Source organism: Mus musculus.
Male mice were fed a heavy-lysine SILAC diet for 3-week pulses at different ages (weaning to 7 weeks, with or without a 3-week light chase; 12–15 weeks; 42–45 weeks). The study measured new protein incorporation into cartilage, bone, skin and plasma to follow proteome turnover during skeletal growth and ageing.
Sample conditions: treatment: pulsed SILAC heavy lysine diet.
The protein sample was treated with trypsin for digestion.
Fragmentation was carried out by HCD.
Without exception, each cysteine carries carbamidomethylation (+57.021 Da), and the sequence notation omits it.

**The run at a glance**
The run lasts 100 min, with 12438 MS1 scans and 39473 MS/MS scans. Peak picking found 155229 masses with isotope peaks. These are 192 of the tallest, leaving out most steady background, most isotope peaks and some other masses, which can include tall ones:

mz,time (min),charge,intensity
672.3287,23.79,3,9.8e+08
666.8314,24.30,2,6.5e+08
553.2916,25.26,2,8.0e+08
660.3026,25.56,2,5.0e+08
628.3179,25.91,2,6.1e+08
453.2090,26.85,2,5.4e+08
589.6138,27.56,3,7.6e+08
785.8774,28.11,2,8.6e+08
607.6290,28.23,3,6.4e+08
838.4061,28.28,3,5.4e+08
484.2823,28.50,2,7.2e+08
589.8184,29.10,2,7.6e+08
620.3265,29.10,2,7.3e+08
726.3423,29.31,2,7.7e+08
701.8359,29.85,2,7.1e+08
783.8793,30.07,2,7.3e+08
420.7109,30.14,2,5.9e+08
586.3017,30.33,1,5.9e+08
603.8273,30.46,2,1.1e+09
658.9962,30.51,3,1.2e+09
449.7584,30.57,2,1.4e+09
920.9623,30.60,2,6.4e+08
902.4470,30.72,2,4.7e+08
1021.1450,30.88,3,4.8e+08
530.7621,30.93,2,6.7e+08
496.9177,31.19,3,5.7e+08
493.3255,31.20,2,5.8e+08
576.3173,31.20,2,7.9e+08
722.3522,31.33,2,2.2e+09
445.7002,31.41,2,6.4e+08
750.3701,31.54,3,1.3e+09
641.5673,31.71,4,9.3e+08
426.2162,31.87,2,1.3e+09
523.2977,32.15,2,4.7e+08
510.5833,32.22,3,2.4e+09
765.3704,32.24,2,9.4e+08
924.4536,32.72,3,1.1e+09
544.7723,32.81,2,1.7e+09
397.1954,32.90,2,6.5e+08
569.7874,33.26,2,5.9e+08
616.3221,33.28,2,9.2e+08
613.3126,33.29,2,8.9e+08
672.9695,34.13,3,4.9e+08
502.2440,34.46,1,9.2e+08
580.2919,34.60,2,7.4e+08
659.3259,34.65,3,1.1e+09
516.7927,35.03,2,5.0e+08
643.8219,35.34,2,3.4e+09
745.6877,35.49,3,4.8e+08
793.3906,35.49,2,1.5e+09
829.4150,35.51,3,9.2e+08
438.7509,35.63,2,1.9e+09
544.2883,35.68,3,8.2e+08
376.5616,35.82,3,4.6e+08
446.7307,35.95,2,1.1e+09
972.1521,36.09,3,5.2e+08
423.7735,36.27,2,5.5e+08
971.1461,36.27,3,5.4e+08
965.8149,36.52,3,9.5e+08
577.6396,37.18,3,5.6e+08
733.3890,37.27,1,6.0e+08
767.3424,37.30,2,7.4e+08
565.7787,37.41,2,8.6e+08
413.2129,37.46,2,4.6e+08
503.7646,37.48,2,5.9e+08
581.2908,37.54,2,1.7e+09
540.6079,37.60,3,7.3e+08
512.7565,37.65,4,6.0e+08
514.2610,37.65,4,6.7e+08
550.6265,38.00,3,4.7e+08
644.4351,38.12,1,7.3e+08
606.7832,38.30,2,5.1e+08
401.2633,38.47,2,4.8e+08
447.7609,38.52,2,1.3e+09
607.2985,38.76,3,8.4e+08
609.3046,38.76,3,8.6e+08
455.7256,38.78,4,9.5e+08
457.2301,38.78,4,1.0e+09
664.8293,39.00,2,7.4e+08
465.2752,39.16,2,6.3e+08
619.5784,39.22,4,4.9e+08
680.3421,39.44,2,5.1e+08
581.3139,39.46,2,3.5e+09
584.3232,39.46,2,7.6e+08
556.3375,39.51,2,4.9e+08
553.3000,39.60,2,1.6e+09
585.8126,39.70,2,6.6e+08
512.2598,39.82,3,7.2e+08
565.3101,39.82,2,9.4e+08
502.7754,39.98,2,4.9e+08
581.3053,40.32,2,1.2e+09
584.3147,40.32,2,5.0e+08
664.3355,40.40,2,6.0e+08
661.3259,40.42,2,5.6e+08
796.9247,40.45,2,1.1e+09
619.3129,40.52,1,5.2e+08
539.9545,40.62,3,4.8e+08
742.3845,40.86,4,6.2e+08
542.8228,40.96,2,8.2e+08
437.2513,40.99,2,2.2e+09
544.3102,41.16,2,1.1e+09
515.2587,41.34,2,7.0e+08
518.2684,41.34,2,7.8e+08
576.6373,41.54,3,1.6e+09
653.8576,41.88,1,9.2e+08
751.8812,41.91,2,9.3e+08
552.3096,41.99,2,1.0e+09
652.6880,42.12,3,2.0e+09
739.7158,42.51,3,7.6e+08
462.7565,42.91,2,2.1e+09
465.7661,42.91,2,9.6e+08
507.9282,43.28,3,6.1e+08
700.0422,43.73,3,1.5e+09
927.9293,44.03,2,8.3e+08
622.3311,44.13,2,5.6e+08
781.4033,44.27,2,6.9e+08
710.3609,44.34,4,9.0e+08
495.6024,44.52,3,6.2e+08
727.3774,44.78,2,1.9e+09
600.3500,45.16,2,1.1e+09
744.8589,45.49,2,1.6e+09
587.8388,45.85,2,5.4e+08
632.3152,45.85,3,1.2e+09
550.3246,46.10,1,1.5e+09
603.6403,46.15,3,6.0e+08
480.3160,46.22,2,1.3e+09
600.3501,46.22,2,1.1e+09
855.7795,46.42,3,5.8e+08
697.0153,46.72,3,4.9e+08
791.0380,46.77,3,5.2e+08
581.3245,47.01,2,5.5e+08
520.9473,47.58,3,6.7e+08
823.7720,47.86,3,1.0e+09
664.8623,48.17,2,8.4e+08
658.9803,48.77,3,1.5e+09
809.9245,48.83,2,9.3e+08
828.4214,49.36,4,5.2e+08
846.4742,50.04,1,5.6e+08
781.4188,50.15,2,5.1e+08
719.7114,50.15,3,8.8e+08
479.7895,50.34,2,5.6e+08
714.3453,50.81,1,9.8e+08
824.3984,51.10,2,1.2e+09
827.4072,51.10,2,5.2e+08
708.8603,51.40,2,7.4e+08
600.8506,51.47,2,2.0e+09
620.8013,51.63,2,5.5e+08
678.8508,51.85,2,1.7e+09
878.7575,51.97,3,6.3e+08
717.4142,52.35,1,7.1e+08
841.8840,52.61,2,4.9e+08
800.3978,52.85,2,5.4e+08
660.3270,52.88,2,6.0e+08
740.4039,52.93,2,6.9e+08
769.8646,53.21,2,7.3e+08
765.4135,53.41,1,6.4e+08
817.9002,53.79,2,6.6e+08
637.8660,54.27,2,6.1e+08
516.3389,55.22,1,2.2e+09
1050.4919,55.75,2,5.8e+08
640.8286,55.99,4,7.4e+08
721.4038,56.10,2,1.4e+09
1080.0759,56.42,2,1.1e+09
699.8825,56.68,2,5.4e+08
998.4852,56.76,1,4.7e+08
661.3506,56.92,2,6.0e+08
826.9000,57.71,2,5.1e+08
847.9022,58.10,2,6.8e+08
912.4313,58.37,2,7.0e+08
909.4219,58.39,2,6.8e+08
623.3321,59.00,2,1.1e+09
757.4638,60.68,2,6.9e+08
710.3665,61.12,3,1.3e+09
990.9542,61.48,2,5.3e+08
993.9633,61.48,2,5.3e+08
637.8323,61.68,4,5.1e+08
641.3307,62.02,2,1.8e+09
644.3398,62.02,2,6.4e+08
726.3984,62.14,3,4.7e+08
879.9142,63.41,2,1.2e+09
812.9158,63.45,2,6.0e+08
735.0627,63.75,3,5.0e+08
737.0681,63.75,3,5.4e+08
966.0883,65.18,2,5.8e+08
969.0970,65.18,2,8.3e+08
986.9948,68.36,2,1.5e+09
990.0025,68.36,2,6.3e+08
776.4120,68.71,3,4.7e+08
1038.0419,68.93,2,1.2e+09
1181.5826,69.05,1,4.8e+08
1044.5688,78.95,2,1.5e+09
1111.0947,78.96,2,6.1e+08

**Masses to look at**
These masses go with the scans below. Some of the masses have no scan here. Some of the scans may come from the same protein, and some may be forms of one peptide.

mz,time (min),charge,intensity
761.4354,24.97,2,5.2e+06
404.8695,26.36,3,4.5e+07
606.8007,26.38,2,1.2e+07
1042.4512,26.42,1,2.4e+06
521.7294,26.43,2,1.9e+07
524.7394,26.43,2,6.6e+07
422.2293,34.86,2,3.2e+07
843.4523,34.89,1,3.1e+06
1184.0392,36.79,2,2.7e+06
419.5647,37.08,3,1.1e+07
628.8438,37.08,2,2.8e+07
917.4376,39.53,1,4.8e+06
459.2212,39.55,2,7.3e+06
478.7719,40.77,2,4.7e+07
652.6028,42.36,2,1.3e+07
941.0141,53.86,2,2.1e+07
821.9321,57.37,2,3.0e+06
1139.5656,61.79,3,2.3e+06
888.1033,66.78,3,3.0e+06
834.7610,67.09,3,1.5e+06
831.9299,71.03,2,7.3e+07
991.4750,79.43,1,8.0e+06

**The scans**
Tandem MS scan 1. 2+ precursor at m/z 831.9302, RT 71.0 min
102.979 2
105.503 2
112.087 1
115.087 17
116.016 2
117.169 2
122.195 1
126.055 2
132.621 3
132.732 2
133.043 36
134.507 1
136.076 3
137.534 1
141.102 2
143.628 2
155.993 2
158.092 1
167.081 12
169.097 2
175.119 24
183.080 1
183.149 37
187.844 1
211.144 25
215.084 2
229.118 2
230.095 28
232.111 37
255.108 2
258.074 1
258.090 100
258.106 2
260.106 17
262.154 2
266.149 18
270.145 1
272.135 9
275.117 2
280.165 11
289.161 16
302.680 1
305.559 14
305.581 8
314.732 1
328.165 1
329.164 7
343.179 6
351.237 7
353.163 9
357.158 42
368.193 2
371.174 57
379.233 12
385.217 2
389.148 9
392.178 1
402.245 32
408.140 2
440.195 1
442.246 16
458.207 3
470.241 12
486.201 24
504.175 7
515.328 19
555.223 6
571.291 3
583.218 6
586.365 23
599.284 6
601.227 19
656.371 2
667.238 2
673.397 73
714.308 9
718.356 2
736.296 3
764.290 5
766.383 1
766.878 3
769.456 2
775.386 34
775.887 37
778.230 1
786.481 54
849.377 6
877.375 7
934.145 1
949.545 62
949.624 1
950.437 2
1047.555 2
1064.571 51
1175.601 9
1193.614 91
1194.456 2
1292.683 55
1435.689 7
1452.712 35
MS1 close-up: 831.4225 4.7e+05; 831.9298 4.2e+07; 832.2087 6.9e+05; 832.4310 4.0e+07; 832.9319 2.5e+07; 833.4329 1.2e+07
Peptide: LPCVEDYLSAILNR
Estimated confidence: very strong
Alternative assignments: none found
Protein: Albumin (Alb, P07724)
Peak labels:
258.090 → int. PC
1193.614 → y_10
673.397 → y_6
949.545 → y_8
371.174 → b_3
1292.683 → y_11
786.481 → y_7
1064.571 → y_9
357.158 → int. PCV
183.149 → a_2
232.111 → int. CV-CO
775.887 → y_13^2+ 13C
133.043 → immonium C(cam)
1452.712 → y_12
775.386 → y_13^2+
402.245 → y_3
230.095 → int. PC-CO
211.144 → b_2
175.119 → y_1
486.201 → int. PCVE
586.365 → y_5
601.227 → int. PCVED
515.328 → y_4
260.106 → int. CV
289.161 → y_2
442.246 → a_4
470.241 → b_4
353.163 → b_3-H2O
389.148 → int. CVE
1175.601 → y_10-H2O
272.135 → y_2-NH3
714.308 → b_6
504.175 → int. CVED
1435.689 → y_12-NH3
877.375 → b_7
343.179 → a_3
599.284 → b_5
849.377 → a_7
764.290 → int. PCVEDY
571.291 → a_5
136.076 → immonium Y
766.878 → y_13-NH3^2+
385.217 → y_3-NH3
408.140 → int. EDY
229.118 → int. VE
769.456 → y_7-NH3
656.371 → y_6-NH3
766.383 → y_13-H2O^2+
392.178 → int. DYL
158.092 → y_1-NH3
112.087 → immonium R-NH3

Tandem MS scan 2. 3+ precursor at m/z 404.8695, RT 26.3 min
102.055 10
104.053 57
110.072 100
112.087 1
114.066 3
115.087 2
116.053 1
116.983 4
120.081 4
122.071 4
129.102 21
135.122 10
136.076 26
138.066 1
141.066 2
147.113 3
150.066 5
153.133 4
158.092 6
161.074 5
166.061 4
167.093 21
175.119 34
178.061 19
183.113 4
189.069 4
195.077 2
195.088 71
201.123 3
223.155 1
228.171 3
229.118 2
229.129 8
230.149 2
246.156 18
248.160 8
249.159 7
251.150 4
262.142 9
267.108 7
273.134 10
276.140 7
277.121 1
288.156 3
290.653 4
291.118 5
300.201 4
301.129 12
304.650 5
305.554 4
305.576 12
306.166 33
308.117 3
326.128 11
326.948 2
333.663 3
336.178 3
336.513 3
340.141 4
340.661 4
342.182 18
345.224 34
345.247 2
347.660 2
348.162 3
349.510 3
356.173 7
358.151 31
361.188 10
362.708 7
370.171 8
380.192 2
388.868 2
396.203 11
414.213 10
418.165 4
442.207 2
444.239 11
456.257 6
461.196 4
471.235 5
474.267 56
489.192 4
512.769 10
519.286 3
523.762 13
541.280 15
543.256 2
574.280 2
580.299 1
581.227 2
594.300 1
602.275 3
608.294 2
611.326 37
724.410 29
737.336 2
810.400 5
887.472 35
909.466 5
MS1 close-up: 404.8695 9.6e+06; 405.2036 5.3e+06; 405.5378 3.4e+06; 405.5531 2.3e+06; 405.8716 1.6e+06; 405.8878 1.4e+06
Peptide: MGHYLHEVAR
Estimated confidence: very strong
Alternative assignments: none found
Protein: Albumin (Alb, P07724)
Peak labels:
110.072 → immonium H
195.088 → int. GH
104.053 → immonium M
474.267 → y_4
611.326 → y_5
887.472 → y_7
175.119 → y_1
345.224 → y_3
306.166 → y_5^2+
358.151 → int. GHY
724.410 → y_6
136.076 → immonium Y
167.093 → int. GH-CO
342.182 → y_8^3+
246.156 → y_2
541.280 → y_9^2+
301.129 → int. HY
326.128 → b_3
444.239 → y_7^2+
512.769 → y_8^2+
361.188 → y_9^3+
414.213 → int. HYL
102.055 → immonium E
273.134 → int. HY-CO
229.129 → y_2-NH3
370.171 → b_6^2+
362.708 → y_6^2+
267.108 → int. HE
456.257 → y_4-H2O
158.092 → y_1-NH3
471.235 → int. GHYL
161.074 → a_2
251.150 → int. LH
489.192 → b_4
189.069 → b_2
461.196 → a_4
602.275 → b_5
308.117 → b_3-H2O
201.123 → int. EV-CO
543.256 → int. YLHE
574.280 → a_5
380.192 → int. LHE
229.118 → int. EV
594.300 → y_5-NH3
112.087 → immonium R-NH3
223.155 → int. LH-CO

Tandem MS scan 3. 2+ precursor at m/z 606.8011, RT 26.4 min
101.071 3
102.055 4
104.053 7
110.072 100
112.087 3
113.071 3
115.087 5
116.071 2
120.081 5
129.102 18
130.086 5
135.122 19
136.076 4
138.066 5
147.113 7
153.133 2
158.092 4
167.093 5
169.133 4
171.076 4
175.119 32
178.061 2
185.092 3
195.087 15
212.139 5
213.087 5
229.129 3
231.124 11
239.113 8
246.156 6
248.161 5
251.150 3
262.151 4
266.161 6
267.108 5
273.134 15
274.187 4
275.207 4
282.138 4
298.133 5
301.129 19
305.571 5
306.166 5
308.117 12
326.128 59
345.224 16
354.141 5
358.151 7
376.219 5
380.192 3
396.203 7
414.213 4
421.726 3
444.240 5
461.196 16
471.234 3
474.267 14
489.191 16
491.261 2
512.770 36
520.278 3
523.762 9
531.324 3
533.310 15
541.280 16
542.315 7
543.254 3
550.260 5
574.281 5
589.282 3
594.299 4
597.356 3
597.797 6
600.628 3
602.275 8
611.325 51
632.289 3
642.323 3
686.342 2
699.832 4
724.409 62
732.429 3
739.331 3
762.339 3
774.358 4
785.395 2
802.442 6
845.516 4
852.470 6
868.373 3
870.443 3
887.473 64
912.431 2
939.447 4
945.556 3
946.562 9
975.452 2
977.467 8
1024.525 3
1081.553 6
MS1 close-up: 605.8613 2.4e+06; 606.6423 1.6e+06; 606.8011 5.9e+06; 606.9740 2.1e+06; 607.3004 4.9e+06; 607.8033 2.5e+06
Same neutral mass as scan 2, at another charge and at about the same time. The peaks in common include that scan's y_4, y_5, y_5^2+, y_6, y_7, y_7^2+, y_8^2+ and y_9^2+.
Peptide: MGHYLHEVAR
Estimated confidence: very strong
Alternative assignments: none found
Protein: Albumin (Alb, P07724)
Peak labels:
110.072 → immonium H
887.473 → y_7
724.409 → y_6
326.128 → b_3
611.325 → y_5
512.770 → y_8^2+
175.119 → y_1
301.129 → int. HY
541.280 → y_9^2+
489.191 → b_4
461.196 → a_4
345.224 → y_3
195.087 → int. GH
273.134 → int. HY-CO
474.267 → y_4
308.117 → b_3-H2O
239.113 → int. HE-CO
602.275 → b_5
104.053 → immonium M
358.151 → int. GHY
246.156 → y_2
597.797 → precursor-H2O^2+
1081.553 → y_9
444.240 → y_7^2+
306.166 → y_5^2+
574.281 → a_5
267.108 → int. HE
167.093 → int. GH-CO
298.133 → a_3
102.055 → immonium E
136.076 → immonium Y
158.092 → y_1-NH3
594.299 → y_5-NH3
414.213 → int. HYL
739.331 → b_6
380.192 → int. LHE
229.129 → y_2-NH3
543.254 → int. YLHE
112.087 → immonium R-NH3
251.150 → int. LH
868.373 → b_7
471.234 → int. GHYL
870.443 → y_7-NH3
1024.525 → y_8

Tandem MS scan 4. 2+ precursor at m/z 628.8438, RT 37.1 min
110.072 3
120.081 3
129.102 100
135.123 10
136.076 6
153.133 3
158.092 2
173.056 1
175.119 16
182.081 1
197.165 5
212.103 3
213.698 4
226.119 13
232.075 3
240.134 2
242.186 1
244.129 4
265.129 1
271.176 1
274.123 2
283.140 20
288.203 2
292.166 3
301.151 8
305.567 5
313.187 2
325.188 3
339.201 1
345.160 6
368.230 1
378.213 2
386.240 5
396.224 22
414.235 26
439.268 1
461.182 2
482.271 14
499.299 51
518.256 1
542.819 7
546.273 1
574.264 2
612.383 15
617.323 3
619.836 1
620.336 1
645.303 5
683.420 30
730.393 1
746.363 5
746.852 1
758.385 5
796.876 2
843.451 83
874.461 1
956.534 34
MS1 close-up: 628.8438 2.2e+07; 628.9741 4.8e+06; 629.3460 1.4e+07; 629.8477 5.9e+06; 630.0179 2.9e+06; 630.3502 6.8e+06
Peptide: GDKLCAIPNLR
Estimated confidence: very strong
Alternative assignments: none found
Protein: Albumin (Alb, P07724)
Peak labels:
843.451 → y_7
499.299 → y_4
956.534 → y_8
683.420 → y_6
414.235 → b_4
396.224 → b_4-H2O
283.140 → b_3-H2O
175.119 → y_1
612.383 → y_5
482.271 → y_4-NH3
301.151 → b_3
542.819 → y_9^2+
345.160 → int. LCA
645.303 → b_6
386.240 → a_4
758.385 → b_7
244.129 → int. DK
325.188 → int. IPN
212.103 → int. PN
232.075 → int. CA
574.264 → b_5
288.203 → y_2
158.092 → y_1-NH3
274.123 → int. LC
730.393 → a_7
242.186 → int. KL
173.056 → b_2
546.273 → a_5
620.336 → precursor-NH3^2+
271.176 → y_2-NH3
619.836 → precursor-H2O^2+

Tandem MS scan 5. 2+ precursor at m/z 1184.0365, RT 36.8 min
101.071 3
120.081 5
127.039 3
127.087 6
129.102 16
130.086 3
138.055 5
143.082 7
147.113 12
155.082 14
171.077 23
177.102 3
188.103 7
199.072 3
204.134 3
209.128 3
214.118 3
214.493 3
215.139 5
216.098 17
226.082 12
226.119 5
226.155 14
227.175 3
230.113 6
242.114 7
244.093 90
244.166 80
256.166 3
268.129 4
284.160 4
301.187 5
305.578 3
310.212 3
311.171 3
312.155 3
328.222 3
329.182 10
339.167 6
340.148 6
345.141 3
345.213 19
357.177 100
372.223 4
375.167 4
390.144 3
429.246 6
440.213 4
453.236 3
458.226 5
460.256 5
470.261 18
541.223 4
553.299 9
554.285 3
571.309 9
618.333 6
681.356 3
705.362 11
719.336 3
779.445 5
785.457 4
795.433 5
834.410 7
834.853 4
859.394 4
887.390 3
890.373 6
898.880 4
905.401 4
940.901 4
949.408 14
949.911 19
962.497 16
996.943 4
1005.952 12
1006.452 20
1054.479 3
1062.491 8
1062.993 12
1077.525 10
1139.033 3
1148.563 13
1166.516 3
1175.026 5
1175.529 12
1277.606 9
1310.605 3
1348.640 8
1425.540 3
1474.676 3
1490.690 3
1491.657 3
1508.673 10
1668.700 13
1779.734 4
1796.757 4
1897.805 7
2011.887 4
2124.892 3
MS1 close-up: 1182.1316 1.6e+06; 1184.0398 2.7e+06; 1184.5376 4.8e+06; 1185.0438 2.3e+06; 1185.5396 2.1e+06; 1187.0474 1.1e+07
Peptide: NEILTQCCAEADKESCLTPK
Estimated confidence: very strong
Alternative assignments: none found
Protein: Albumin (Alb, P07724)
Peak labels:
357.177 → b_3
244.093 → b_2
244.166 → y_2
1006.452 → y_17^2+ 13C
345.213 → y_3
949.911 → y_16^2+ 13C
470.261 → b_4
216.098 → a_2
962.497 → y_8
129.102 → y_1-H2O
949.408 → y_16^2+
226.155 → y_2-H2O
1668.700 → y_14
1148.563 → y_10
1175.529 → precursor-NH3^2+
1005.952 → y_17^2+
147.113 → y_1
1062.993 → y_18^2+ 13C
226.082 → b_2-H2O
705.362 → y_6
329.182 → a_3
1077.525 → y_9
1508.673 → y_13
1277.606 → y_11
571.309 → b_5
553.299 → b_5-H2O
1062.491 → y_18^2+
1348.640 → y_12
1897.805 → y_16
834.410 → y_7
230.113 → int. TQ
339.167 → b_3-H2O
890.373 → y_15-NH3^2+
340.148 → b_3-NH3
618.333 → y_5
1175.026 → precursor-H2O^2+
215.139 → int. LT
940.901 → y_16-NH3^2+
1779.734 → y_15-NH3
898.880 → y_15^2+
834.853 → y_14^2+
859.394 → b_7
1796.757 → y_15
375.167 → int. CLT
996.943 → y_17-H2O^2+
101.071 → immonium Q
227.175 → int. IL
310.212 → int. ILT-H2O
130.086 → y_1-NH3
554.285 → b_5-NH3
681.356 → b_6-H2O
390.144 → int. TQC
453.236 → b_4-NH3
328.222 → int. ILT
1491.657 → y_13-NH3

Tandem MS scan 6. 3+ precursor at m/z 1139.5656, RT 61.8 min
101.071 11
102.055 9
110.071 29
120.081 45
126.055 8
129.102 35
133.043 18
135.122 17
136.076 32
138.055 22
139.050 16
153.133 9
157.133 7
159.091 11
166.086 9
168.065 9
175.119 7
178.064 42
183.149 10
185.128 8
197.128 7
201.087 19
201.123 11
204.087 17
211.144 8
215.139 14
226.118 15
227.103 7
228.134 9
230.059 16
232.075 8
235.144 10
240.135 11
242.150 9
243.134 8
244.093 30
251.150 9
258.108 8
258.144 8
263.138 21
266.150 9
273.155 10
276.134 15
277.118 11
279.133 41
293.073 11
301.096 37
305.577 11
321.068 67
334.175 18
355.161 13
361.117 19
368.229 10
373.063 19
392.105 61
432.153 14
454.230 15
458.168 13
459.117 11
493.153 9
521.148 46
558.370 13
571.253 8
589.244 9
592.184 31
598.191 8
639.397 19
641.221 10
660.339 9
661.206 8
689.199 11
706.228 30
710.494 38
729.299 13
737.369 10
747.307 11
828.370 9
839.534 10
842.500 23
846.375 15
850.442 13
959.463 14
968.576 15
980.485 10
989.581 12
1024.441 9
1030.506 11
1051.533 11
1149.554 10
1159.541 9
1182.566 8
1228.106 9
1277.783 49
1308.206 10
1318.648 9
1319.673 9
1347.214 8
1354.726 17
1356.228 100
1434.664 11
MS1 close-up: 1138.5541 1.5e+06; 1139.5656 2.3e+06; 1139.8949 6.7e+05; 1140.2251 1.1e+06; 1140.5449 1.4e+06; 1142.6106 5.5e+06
Peptide: CCAEANPPACYGTVLAEFQPLVEEPK(+6.02)NLVK(+6.02)
Estimated confidence: strong
Alternative assignments: none found
Protein: Albumin (Alb, P07724)
Peak labels:
1356.228 → y_24^2+
321.068 → b_2
392.105 → b_3
1277.783 → y_11
521.148 → b_4
120.081 → immonium F
710.494 → y_6
136.076 → immonium Y
592.184 → b_5
706.228 → b_6
361.117 → int. CAE
639.397 → y_11^2+
133.043 → a_1
135.122 → y_1-H2O
968.576 → y_8
432.153 → int. CAEA
558.370 → int. PK(+6.02)NLV
101.071 → immonium Q
240.135 → int. GTV-H2O
293.073 → a_2
689.199 → b_6-NH3
839.534 → y_7
266.150 → int. PPA
102.055 → immonium E
589.244 → int. PPACY
153.133 → y_1
493.153 → a_4
1347.214 → y_24-H2O^2+
258.144 → int. GTV

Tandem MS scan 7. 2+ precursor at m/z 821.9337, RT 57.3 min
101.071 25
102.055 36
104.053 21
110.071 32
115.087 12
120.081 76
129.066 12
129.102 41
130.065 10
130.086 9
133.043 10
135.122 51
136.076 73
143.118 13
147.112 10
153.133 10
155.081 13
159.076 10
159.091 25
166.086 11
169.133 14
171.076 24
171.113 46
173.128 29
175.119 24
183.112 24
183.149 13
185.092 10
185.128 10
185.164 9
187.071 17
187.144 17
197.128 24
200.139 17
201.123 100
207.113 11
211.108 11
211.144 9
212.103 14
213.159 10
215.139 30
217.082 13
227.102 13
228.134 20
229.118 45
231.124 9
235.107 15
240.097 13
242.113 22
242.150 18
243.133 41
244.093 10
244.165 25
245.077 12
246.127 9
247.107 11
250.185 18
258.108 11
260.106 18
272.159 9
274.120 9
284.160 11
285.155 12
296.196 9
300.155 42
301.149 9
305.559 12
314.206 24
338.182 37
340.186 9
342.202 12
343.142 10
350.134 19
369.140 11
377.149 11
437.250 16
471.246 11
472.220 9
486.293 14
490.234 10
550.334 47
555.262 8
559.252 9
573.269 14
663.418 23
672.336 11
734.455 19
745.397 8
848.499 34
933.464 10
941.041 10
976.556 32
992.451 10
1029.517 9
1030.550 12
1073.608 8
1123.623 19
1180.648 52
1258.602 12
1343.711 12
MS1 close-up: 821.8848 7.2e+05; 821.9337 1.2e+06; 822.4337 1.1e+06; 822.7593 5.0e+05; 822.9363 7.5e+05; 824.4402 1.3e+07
Peptide: LGEYGFQNAILVRY
Estimated confidence: moderate
Alternative assignments: LGEYGFQNALIVRY, very weak
These differ only by I and L, which have the same mass.
Protein: Albumin (Alb, P07724)
Peak labels (top candidate):
120.081 → immonium F
136.076 → immonium Y
1180.648 → y_10
550.334 → y_4
171.113 → b_2
300.155 → b_3
338.182 → y_2
102.055 → immonium E
848.499 → y_7
976.556 → y_8
101.071 → immonium Q
663.418 → y_5
1123.623 → y_9
350.134 → int. GEY
734.455 → y_6
437.250 → y_3
143.118 → a_2
1343.711 → y_11
272.159 → a_3

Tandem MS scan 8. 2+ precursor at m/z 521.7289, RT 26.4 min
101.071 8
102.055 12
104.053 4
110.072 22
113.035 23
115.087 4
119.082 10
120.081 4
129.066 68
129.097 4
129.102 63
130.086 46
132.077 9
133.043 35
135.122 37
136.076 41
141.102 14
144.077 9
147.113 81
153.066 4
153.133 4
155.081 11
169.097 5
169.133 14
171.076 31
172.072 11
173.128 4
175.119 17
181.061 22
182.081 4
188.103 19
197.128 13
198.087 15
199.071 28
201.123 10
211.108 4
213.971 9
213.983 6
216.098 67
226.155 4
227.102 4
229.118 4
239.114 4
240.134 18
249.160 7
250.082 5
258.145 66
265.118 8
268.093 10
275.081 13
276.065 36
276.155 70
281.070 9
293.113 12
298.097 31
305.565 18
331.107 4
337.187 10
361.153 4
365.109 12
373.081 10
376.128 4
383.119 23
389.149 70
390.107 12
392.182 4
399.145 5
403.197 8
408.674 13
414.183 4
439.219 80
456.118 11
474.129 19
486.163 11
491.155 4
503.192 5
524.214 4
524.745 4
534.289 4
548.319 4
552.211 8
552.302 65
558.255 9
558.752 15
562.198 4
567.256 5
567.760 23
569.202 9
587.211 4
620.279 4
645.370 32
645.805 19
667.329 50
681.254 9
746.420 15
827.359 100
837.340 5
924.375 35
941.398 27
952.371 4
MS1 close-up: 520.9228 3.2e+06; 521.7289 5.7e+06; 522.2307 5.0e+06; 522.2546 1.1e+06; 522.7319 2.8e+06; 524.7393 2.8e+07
Peptide: TNCDLYEK
Estimated confidence: very strong
Alternative assignments: none found
Protein: Albumin (Alb, P07724)
Peak labels:
827.359 → y_6
147.113 → y_1
439.219 → y_3
389.149 → int. CDL
276.155 → y_2
216.098 → b_2
258.145 → y_2-H2O
552.302 → y_4
129.102 → y_1-H2O
667.329 → y_5
130.086 → y_1-NH3
136.076 → immonium Y
276.065 → int. CD
133.043 → immonium C(cam)
924.375 → y_7-NH3
199.071 → b_2-NH3
941.398 → y_7
188.103 → a_2
474.129 → b_4-NH3
198.087 → b_2-H2O
275.081 → int. NC
293.113 → int. YE
102.055 → immonium E
390.107 → int. NCD
201.123 → int. DL-CO
552.211 → int. CDLY
265.118 → int. YE-CO
503.192 → int. NCDL
229.118 → int. DL
392.182 → int. DLY
491.155 → b_4
414.183 → y_6^2+
534.289 → y_4-H2O
376.128 → b_3
587.211 → b_5-NH3

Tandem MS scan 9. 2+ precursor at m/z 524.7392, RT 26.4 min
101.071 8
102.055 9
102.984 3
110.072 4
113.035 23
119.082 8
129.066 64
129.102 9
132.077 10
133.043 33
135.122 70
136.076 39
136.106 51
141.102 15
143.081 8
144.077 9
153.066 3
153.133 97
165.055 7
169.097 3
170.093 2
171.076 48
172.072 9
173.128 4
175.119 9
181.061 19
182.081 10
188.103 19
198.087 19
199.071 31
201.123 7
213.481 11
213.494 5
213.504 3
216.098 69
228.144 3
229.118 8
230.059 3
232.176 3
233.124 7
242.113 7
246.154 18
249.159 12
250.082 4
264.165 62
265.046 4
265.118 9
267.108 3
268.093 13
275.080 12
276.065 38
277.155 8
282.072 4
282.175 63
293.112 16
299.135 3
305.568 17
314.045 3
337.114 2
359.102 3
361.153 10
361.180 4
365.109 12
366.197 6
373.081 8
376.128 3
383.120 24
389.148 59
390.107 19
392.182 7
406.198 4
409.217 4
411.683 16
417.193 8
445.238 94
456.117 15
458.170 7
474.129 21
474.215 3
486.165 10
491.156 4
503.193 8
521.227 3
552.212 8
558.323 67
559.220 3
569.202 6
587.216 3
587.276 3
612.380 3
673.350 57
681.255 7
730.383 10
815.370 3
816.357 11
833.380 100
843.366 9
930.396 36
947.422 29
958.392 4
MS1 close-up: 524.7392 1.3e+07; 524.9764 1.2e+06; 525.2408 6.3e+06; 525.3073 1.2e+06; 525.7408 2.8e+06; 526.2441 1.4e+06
Against scan 8, the neutral mass is about 6.02 Da heavier. The peaks in common include scan 8's b_2, b_3 and b_4. Shifted by that mass: scan 8's y_1 to 153.133, y_2 to 282.175, y_3 to 445.238, y_4 to 558.323, y_5 to 673.350.
Peptide: TNCDLYEK(+6.02)
Estimated confidence: very strong
Alternative assignments: none found
Protein: Albumin (Alb, P07724)
Peak labels:
833.380 → y_6
153.133 → y_1
445.238 → y_3
135.122 → y_1-H2O
216.098 → b_2
558.323 → y_4
282.175 → y_2
264.165 → y_2-H2O
389.148 → int. CDL
673.350 → y_5
136.106 → y_1-NH3
136.076 → immonium Y
276.065 → int. CD
930.396 → y_7-NH3
133.043 → immonium C(cam)
199.071 → b_2-NH3
947.422 → y_7
474.129 → b_4-NH3
188.103 → a_2
390.107 → int. NCD
198.087 → b_2-H2O
293.112 → int. YE
249.159 → int. LY-CO
275.080 → int. NC
816.357 → y_6-NH3
102.055 → immonium E
265.118 → int. YE-CO
277.155 → int. LY
503.193 → int. NCDL
229.118 → int. DL
417.193 → y_6^2+
552.212 → int. CDLY
201.123 → int. DL-CO
392.182 → int. DLY
406.198 → int. LYE
491.156 → b_4
376.128 → b_3
815.370 → y_6-H2O
587.216 → b_5-NH3
474.215 → y_7^2+
521.227 → int. DLYE
359.102 → b_3-NH3

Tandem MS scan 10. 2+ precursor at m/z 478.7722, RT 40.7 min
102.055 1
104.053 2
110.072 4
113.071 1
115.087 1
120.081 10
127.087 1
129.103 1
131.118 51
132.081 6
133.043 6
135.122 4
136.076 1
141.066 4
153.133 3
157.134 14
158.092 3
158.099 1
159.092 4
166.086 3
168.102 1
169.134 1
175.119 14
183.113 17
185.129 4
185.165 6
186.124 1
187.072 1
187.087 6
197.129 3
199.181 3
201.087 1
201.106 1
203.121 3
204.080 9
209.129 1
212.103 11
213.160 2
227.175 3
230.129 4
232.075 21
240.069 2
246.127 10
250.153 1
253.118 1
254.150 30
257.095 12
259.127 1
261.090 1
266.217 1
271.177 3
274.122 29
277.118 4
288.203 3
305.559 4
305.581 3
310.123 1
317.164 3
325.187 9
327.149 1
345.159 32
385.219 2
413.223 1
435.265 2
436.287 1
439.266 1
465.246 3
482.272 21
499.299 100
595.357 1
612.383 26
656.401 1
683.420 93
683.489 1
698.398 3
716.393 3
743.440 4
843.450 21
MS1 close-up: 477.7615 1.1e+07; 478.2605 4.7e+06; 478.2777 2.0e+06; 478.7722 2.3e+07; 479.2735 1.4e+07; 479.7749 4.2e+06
Against scan 4, the neutral mass is about 300.14 Da lighter. Recurring here: that scan's y_1, y_2, y_4, y_5, y_6 and y_7. Shifted by that mass: that scan's b_5 to 274.122 (b_2 here), b_6 to 345.159 (b_3 here).
Peptide: LCAIPNLR
Estimated confidence: very strong
Alternative assignments: none found
Protein: Albumin (Alb, P07724)
Peak labels:
499.299 → y_4
683.420 → y_6
345.159 → b_3
274.122 → b_2
612.383 → y_5
232.075 → int. CA
843.450 → y_7
482.272 → y_4-NH3
157.134 → int. AI-CO
175.119 → y_1
212.103 → int. PN
246.127 → a_2
204.080 → int. CA-CO
325.187 → int. IPN
133.043 → immonium C(cam)
185.129 → int. AI
271.177 → y_2-NH3
288.203 → y_2
158.092 → y_1-NH3
317.164 → a_3
385.219 → y_3-NH3
250.153 → y_4^2+
595.357 → y_5-NH3
327.149 → b_3-H2O

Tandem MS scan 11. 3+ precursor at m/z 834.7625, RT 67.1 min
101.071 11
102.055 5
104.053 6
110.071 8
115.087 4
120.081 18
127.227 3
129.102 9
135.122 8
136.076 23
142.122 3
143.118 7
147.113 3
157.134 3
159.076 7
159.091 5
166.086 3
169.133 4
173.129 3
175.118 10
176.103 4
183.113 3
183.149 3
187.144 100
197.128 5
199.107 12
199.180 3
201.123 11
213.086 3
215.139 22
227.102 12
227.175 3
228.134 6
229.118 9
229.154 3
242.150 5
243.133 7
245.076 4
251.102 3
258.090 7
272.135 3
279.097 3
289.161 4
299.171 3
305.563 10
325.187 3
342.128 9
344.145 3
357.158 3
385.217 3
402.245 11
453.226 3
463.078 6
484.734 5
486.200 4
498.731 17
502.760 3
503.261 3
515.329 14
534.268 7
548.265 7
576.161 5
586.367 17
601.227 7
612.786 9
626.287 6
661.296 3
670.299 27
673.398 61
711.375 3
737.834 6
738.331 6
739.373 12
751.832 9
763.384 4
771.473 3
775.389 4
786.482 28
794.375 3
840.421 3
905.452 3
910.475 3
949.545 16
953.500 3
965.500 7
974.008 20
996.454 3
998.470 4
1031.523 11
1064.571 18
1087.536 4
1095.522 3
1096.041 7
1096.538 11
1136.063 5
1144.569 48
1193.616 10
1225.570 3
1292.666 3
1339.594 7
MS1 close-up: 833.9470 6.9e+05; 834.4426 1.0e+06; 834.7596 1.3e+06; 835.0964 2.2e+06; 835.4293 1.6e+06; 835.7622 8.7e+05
Against scan 1, this peptide measures about 839.42 Da heavier. Shared peaks include that scan's y_4, y_5, y_6, y_7, y_8, y_9, y_10 and y_13^2+.
Peptide: TLPEDQRLPCVEDYLSAILNR
Estimated confidence: very strong
Alternative assignments: none found
Protein: Albumin (Alb, P07724)
Peak labels:
187.144 → a_2
673.398 → y_6
1144.569 → y_19^2+
786.482 → y_7
136.076 → immonium Y
215.139 → b_2
974.008 → y_16^2+
1064.571 → y_9
586.367 → y_5
949.545 → y_8
515.329 → y_4
199.107 → int. PE-CO
739.373 → int. PEDQRL
227.102 → int. PE
402.245 → y_3
201.123 → int. LS
101.071 → immonium Q
1031.523 → y_17^2+
1096.538 → y_18^2+ 13C
175.118 → y_1
1193.616 → y_10
342.128 → int. PED
229.118 → int. VE
258.090 → int. PC
601.227 → int. PCVED
159.076 → int. SA
1096.041 → y_18^2+
965.500 → y_16-NH3^2+
626.287 → int. PEDQR
228.134 → int. LN
102.055 → immonium E
1136.063 → y_19-NH3^2+
197.128 → b_2-H2O
289.161 → y_2
245.076 → int. ED
1087.536 → y_18-NH3^2+
763.384 → y_19^3+
775.389 → y_13^2+
486.200 → int. PCVE
953.500 → b_8
199.180 → int. IL-CO
279.097 → int. DY
272.135 → y_2-NH3
183.113 → int. LS-H2O
251.102 → int. DY-CO
385.217 → y_3-NH3
227.175 → int. IL
840.421 → b_7
357.158 → int. PCV
173.129 → int. LS-CO
344.145 → int. VED

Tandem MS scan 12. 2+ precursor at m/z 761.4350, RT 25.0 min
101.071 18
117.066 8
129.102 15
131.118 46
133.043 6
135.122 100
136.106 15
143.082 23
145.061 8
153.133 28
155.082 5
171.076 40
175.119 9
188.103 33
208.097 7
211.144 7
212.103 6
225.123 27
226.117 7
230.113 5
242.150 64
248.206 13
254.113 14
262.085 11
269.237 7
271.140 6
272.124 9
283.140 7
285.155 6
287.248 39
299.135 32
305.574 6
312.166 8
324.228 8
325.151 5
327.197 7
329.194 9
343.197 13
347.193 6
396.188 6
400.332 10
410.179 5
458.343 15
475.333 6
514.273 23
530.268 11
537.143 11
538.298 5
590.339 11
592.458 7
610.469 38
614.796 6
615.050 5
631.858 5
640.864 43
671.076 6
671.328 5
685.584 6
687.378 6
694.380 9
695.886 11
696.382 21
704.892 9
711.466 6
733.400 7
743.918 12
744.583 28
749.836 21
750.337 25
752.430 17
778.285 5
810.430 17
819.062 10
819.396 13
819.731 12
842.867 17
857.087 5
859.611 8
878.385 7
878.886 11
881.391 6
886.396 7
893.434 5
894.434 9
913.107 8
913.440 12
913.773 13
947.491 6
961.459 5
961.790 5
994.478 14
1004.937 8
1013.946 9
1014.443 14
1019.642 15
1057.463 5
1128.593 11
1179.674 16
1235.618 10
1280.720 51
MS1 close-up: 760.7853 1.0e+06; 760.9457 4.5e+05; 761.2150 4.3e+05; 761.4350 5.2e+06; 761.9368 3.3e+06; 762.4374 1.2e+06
Peptide: LQTCCDK(+6.02)PLLK(+6.02)K(+6.02)
Estimated confidence: very strong
Alternative assignments: none found
Protein: Albumin (Alb, P07724)
Peak labels:
135.122 → y_1-H2O
242.150 → b_2
1280.720 → y_10
640.864 → y_10^2+
287.248 → y_2
610.469 → y_5
744.583 → y_6
153.133 → y_1
225.123 → b_2-NH3
696.382 → y_11-NH3^2+
101.071 → immonium Q
752.430 → precursor-H2O^2+
1179.674 → y_9
1019.642 → y_8
458.343 → int. K(+6.02)PLL
136.106 → y_1-NH3
343.197 → b_3
695.886 → y_11-H2O^2+
537.143 → int. TCCD
590.339 → y_9^2+
1235.618 → b_10
400.332 → y_3
704.892 → y_11^2+
859.611 → y_7
324.228 → int. PLL
269.237 → y_2-H2O
133.043 → immonium C(cam)
410.179 → int. CDK(+6.02)
778.285 → b_6
631.858 → y_10-H2O^2+

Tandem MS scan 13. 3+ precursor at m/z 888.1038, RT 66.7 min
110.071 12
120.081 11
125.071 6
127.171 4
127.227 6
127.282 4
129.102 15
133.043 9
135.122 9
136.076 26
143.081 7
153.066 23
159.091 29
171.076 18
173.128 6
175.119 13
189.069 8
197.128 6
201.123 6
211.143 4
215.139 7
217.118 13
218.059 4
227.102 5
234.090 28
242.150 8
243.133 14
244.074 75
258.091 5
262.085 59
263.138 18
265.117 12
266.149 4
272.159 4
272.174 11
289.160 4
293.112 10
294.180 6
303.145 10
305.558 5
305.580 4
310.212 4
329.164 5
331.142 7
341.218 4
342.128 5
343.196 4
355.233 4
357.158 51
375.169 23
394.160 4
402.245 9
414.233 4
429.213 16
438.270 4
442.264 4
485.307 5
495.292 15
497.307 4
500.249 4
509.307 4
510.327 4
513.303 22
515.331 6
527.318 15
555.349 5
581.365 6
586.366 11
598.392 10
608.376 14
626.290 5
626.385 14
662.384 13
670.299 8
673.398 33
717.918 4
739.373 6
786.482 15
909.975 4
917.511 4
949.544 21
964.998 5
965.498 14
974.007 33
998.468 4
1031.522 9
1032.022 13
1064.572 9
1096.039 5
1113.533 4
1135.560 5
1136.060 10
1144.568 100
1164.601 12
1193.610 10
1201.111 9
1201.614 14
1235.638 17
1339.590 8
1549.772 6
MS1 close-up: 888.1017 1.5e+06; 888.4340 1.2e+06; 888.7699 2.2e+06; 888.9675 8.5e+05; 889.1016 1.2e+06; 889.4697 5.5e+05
Against scan 11, this peptide measures about 160.02 Da heavier. Shared peaks include that scan's y_7, y_8, y_9, y_10, y_16^2+, y_17^2+, y_18^2+ and y_19^2+. Shifted by that mass: scan 11's b_2 to 375.169 (b_3 here), b_8 to 1113.533 (b_9 here).
Peptide: CTLPEDQRLPCVEDYLSAILNR
Estimated confidence: very strong
Alternative assignments: none found
Protein: Albumin (Alb, P07724)
Peak labels:
1144.568 → y_19^2+
244.074 → b_2-H2O
262.085 → b_2
357.158 → b_3-H2O
974.007 → y_16^2+
673.398 → y_6
234.090 → a_2
136.076 → immonium Y
375.169 → b_3
949.544 → y_8
786.482 → y_7
1201.614 → y_20^2+ 13C
965.498 → y_16-NH3^2+
175.119 → y_1
1032.022 → y_17^2+ 13C
586.366 → y_5
1193.610 → y_10
1136.060 → y_19-NH3^2+
1064.572 → y_9
133.043 → a_1
1031.522 → y_17^2+
402.245 → y_3
1201.111 → y_20^2+
215.139 → int. TL
201.123 → int. LS
173.128 → int. LS-CO
739.373 → int. PEDQRL
197.128 → int. TL-H2O
515.331 → y_4
1549.772 → y_13
258.091 → int. PC
1135.560 → y_19-H2O^2+
626.290 → int. PEDQR
342.128 → int. PED
1096.039 → y_18^2+
964.998 → y_16-H2O^2+
227.102 → int. PE
272.159 → int. LSA
289.160 → y_2
211.143 → int. LP
909.975 → y_15^2+
1113.533 → b_9
341.218 → int. ILN

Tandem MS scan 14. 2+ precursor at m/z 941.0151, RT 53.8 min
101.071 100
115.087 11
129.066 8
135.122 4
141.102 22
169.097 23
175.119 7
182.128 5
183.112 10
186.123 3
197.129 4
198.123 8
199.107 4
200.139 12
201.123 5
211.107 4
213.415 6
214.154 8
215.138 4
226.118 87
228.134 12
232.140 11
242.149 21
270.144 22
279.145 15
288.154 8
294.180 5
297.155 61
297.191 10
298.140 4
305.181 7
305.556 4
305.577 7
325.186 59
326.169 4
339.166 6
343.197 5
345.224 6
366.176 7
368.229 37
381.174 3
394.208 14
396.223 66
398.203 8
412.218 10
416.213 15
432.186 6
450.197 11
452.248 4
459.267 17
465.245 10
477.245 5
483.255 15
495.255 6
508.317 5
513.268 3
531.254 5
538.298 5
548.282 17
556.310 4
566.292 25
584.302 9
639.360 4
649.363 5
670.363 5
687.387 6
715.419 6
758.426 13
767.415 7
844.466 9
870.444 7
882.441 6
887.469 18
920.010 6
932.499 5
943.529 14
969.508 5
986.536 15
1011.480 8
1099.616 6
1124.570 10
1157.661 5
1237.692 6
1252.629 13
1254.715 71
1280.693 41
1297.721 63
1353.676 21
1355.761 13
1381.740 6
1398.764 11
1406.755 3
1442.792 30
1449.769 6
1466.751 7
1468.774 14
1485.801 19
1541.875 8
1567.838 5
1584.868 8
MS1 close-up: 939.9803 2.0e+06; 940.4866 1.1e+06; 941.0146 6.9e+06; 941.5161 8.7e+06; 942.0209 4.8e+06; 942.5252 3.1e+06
Peptide: APQVSTPTLVEAAR(+0.98)NLGR
Estimated confidence: strong
Alternative assignments: none found
Protein: Albumin (Alb, P07724)
Peak labels:
101.071 → immonium Q
396.223 → b_4
1297.721 → y_12
297.155 → b_3
325.186 → int. PQV
1280.693 → y_12-NH3
368.229 → a_4
566.292 → b_6-H2O
169.097 → b_2
270.144 → int. VST-H2O
141.102 → a_2
1485.801 → y_14
887.469 → y_8
459.267 → y_4
416.213 → int. QVST
986.536 → y_9
279.145 → b_3-H2O
483.255 → b_5
1468.774 → y_14-NH3
758.426 → y_7
1398.764 → y_13
232.140 → y_2
465.245 → b_5-H2O
412.218 → int. PQVS
584.302 → b_6
1584.868 → y_15
288.154 → int. VST
175.119 → y_1
870.444 → y_8-NH3
345.224 → y_3
1381.740 → y_13-NH3
687.387 → y_6
1099.616 → y_10
932.499 → precursor-NH3^2+
1567.838 → y_15-NH3
969.508 → y_9-NH3
649.363 → y_12^2+
670.363 → y_6-NH3
556.310 → a_6
513.268 → int. PQVST

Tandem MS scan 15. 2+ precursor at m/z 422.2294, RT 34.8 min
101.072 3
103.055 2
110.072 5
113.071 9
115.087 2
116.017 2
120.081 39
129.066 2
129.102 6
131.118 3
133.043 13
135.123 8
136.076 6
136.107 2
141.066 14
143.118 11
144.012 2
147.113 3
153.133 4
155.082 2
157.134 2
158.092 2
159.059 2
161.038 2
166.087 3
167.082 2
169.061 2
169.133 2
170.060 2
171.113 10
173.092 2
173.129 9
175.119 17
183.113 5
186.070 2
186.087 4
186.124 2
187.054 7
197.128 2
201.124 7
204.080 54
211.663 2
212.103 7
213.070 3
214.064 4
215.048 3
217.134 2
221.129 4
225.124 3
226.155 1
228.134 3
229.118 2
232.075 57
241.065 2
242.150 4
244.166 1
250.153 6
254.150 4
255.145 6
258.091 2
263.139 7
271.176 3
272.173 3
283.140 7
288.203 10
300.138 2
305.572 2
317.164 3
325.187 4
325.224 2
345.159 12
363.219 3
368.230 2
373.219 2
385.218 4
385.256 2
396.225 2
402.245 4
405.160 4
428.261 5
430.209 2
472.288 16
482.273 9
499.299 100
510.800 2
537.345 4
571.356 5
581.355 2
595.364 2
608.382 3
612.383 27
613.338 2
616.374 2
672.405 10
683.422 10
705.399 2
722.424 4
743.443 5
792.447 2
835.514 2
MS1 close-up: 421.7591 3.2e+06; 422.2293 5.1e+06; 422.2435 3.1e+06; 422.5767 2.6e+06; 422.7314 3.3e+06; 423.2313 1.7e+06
Compared with scan 10, this peptide measures about 113.09 Da lighter. Recurring here: scan 10's y_1, y_2, y_4, y_4^2+, y_5 and y_6. Moved by the same mass: that scan's b_3 to 232.075 (b_2 here).
Peptide: CAIPNLR
Estimated confidence: very strong
Alternative assignments: none found
Protein: Albumin (Alb, P07724)
Peak labels:
499.299 → y_4
232.075 → b_2
204.080 → a_2
612.383 → y_5
175.119 → y_1
133.043 → a_1
345.159 → b_3
683.422 → y_6
288.203 → y_2
482.273 → y_4-NH3
212.103 → int. PN
250.153 → y_4^2+
325.187 → int. IPN
385.218 → y_3-NH3
214.064 → b_2-H2O
402.245 → y_3
317.164 → a_3
271.176 → y_2-NH3
228.134 → int. NL
158.092 → y_1-NH3
396.225 → int. AIPN

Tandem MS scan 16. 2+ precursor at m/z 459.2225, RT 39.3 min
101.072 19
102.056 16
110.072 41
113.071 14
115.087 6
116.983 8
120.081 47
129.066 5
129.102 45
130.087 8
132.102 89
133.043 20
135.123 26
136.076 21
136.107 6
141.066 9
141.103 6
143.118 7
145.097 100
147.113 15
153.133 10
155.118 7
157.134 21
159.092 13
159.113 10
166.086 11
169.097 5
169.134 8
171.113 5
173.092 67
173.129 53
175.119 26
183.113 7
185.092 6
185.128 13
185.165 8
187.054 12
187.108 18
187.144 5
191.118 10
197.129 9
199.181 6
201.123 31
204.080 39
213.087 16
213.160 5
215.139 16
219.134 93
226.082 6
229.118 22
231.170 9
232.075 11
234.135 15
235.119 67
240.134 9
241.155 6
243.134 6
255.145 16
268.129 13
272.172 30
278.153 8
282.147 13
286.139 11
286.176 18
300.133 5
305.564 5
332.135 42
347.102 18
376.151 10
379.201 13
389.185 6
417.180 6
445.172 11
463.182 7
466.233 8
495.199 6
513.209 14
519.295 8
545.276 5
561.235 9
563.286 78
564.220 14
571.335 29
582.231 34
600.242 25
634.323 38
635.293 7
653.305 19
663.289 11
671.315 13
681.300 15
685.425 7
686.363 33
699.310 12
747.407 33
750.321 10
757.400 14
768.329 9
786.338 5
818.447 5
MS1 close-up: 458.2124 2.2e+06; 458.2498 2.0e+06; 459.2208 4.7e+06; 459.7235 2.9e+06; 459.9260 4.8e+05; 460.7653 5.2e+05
Peptide: HPDYSVSL
Estimated confidence: very strong
Alternative assignments: none found
Protein: Albumin (Alb, P07724)
Peak labels:
219.134 → y_2
132.102 → y_1
235.119 → b_2
332.135 → b_3-H2O
110.072 → immonium H
582.231 → b_5-H2O
201.123 → y_2-H2O
600.242 → b_5
136.076 → immonium Y
681.300 → b_6-H2O
513.209 → b_4
671.315 → a_6
699.310 → b_6
376.151 → int. PDY
768.329 → b_7-H2O
463.182 → int. PDYS
495.199 → b_4-H2O
786.338 → b_7

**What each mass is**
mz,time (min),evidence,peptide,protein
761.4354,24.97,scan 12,LQTCCDK(+6.02)PLLK(+6.02)K(+6.02),Alb
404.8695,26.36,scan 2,MGHYLHEVAR,Alb
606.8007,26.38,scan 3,MGHYLHEVAR,Alb
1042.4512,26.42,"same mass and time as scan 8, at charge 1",TNCDLYEK,Alb
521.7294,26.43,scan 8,TNCDLYEK,Alb
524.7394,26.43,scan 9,TNCDLYEK(+6.02),Alb
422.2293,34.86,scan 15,CAIPNLR,Alb
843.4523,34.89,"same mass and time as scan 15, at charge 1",CAIPNLR,Alb
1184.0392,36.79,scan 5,NEILTQCCAEADKESCLTPK,Alb
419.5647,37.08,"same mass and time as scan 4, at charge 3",GDKLCAIPNLR,Alb
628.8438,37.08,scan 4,GDKLCAIPNLR,Alb
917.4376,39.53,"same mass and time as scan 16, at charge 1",HPDYSVSL,Alb
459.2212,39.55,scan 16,HPDYSVSL,Alb
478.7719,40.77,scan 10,LCAIPNLR,Alb
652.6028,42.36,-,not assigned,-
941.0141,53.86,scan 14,APQVSTPTLVEAAR(+0.98)NLGR,Alb
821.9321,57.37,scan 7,LGEYGFQNAILVRY (I or L uncertain),Alb
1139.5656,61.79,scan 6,CCAEANPPACYGTVLAEFQPLVEEPK(+6.02)NLVK(+6.02),Alb
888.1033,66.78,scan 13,CTLPEDQRLPCVEDYLSAILNR,Alb
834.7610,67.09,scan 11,TLPEDQRLPCVEDYLSAILNR,Alb
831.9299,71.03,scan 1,LPCVEDYLSAILNR,Alb
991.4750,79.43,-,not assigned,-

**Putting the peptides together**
- Scans 1, 2, 3, 4, 5, 6, 7, 8, 9, 10, 11, 12, 13, 14, 15 and 16: 14 peptides of Albumin (Alb, P07724). These scans cover residues 95-105, 159-168, 186-205, 299-310, 362-369, 384-435, 439-456 and 462-483 of its 608 residues.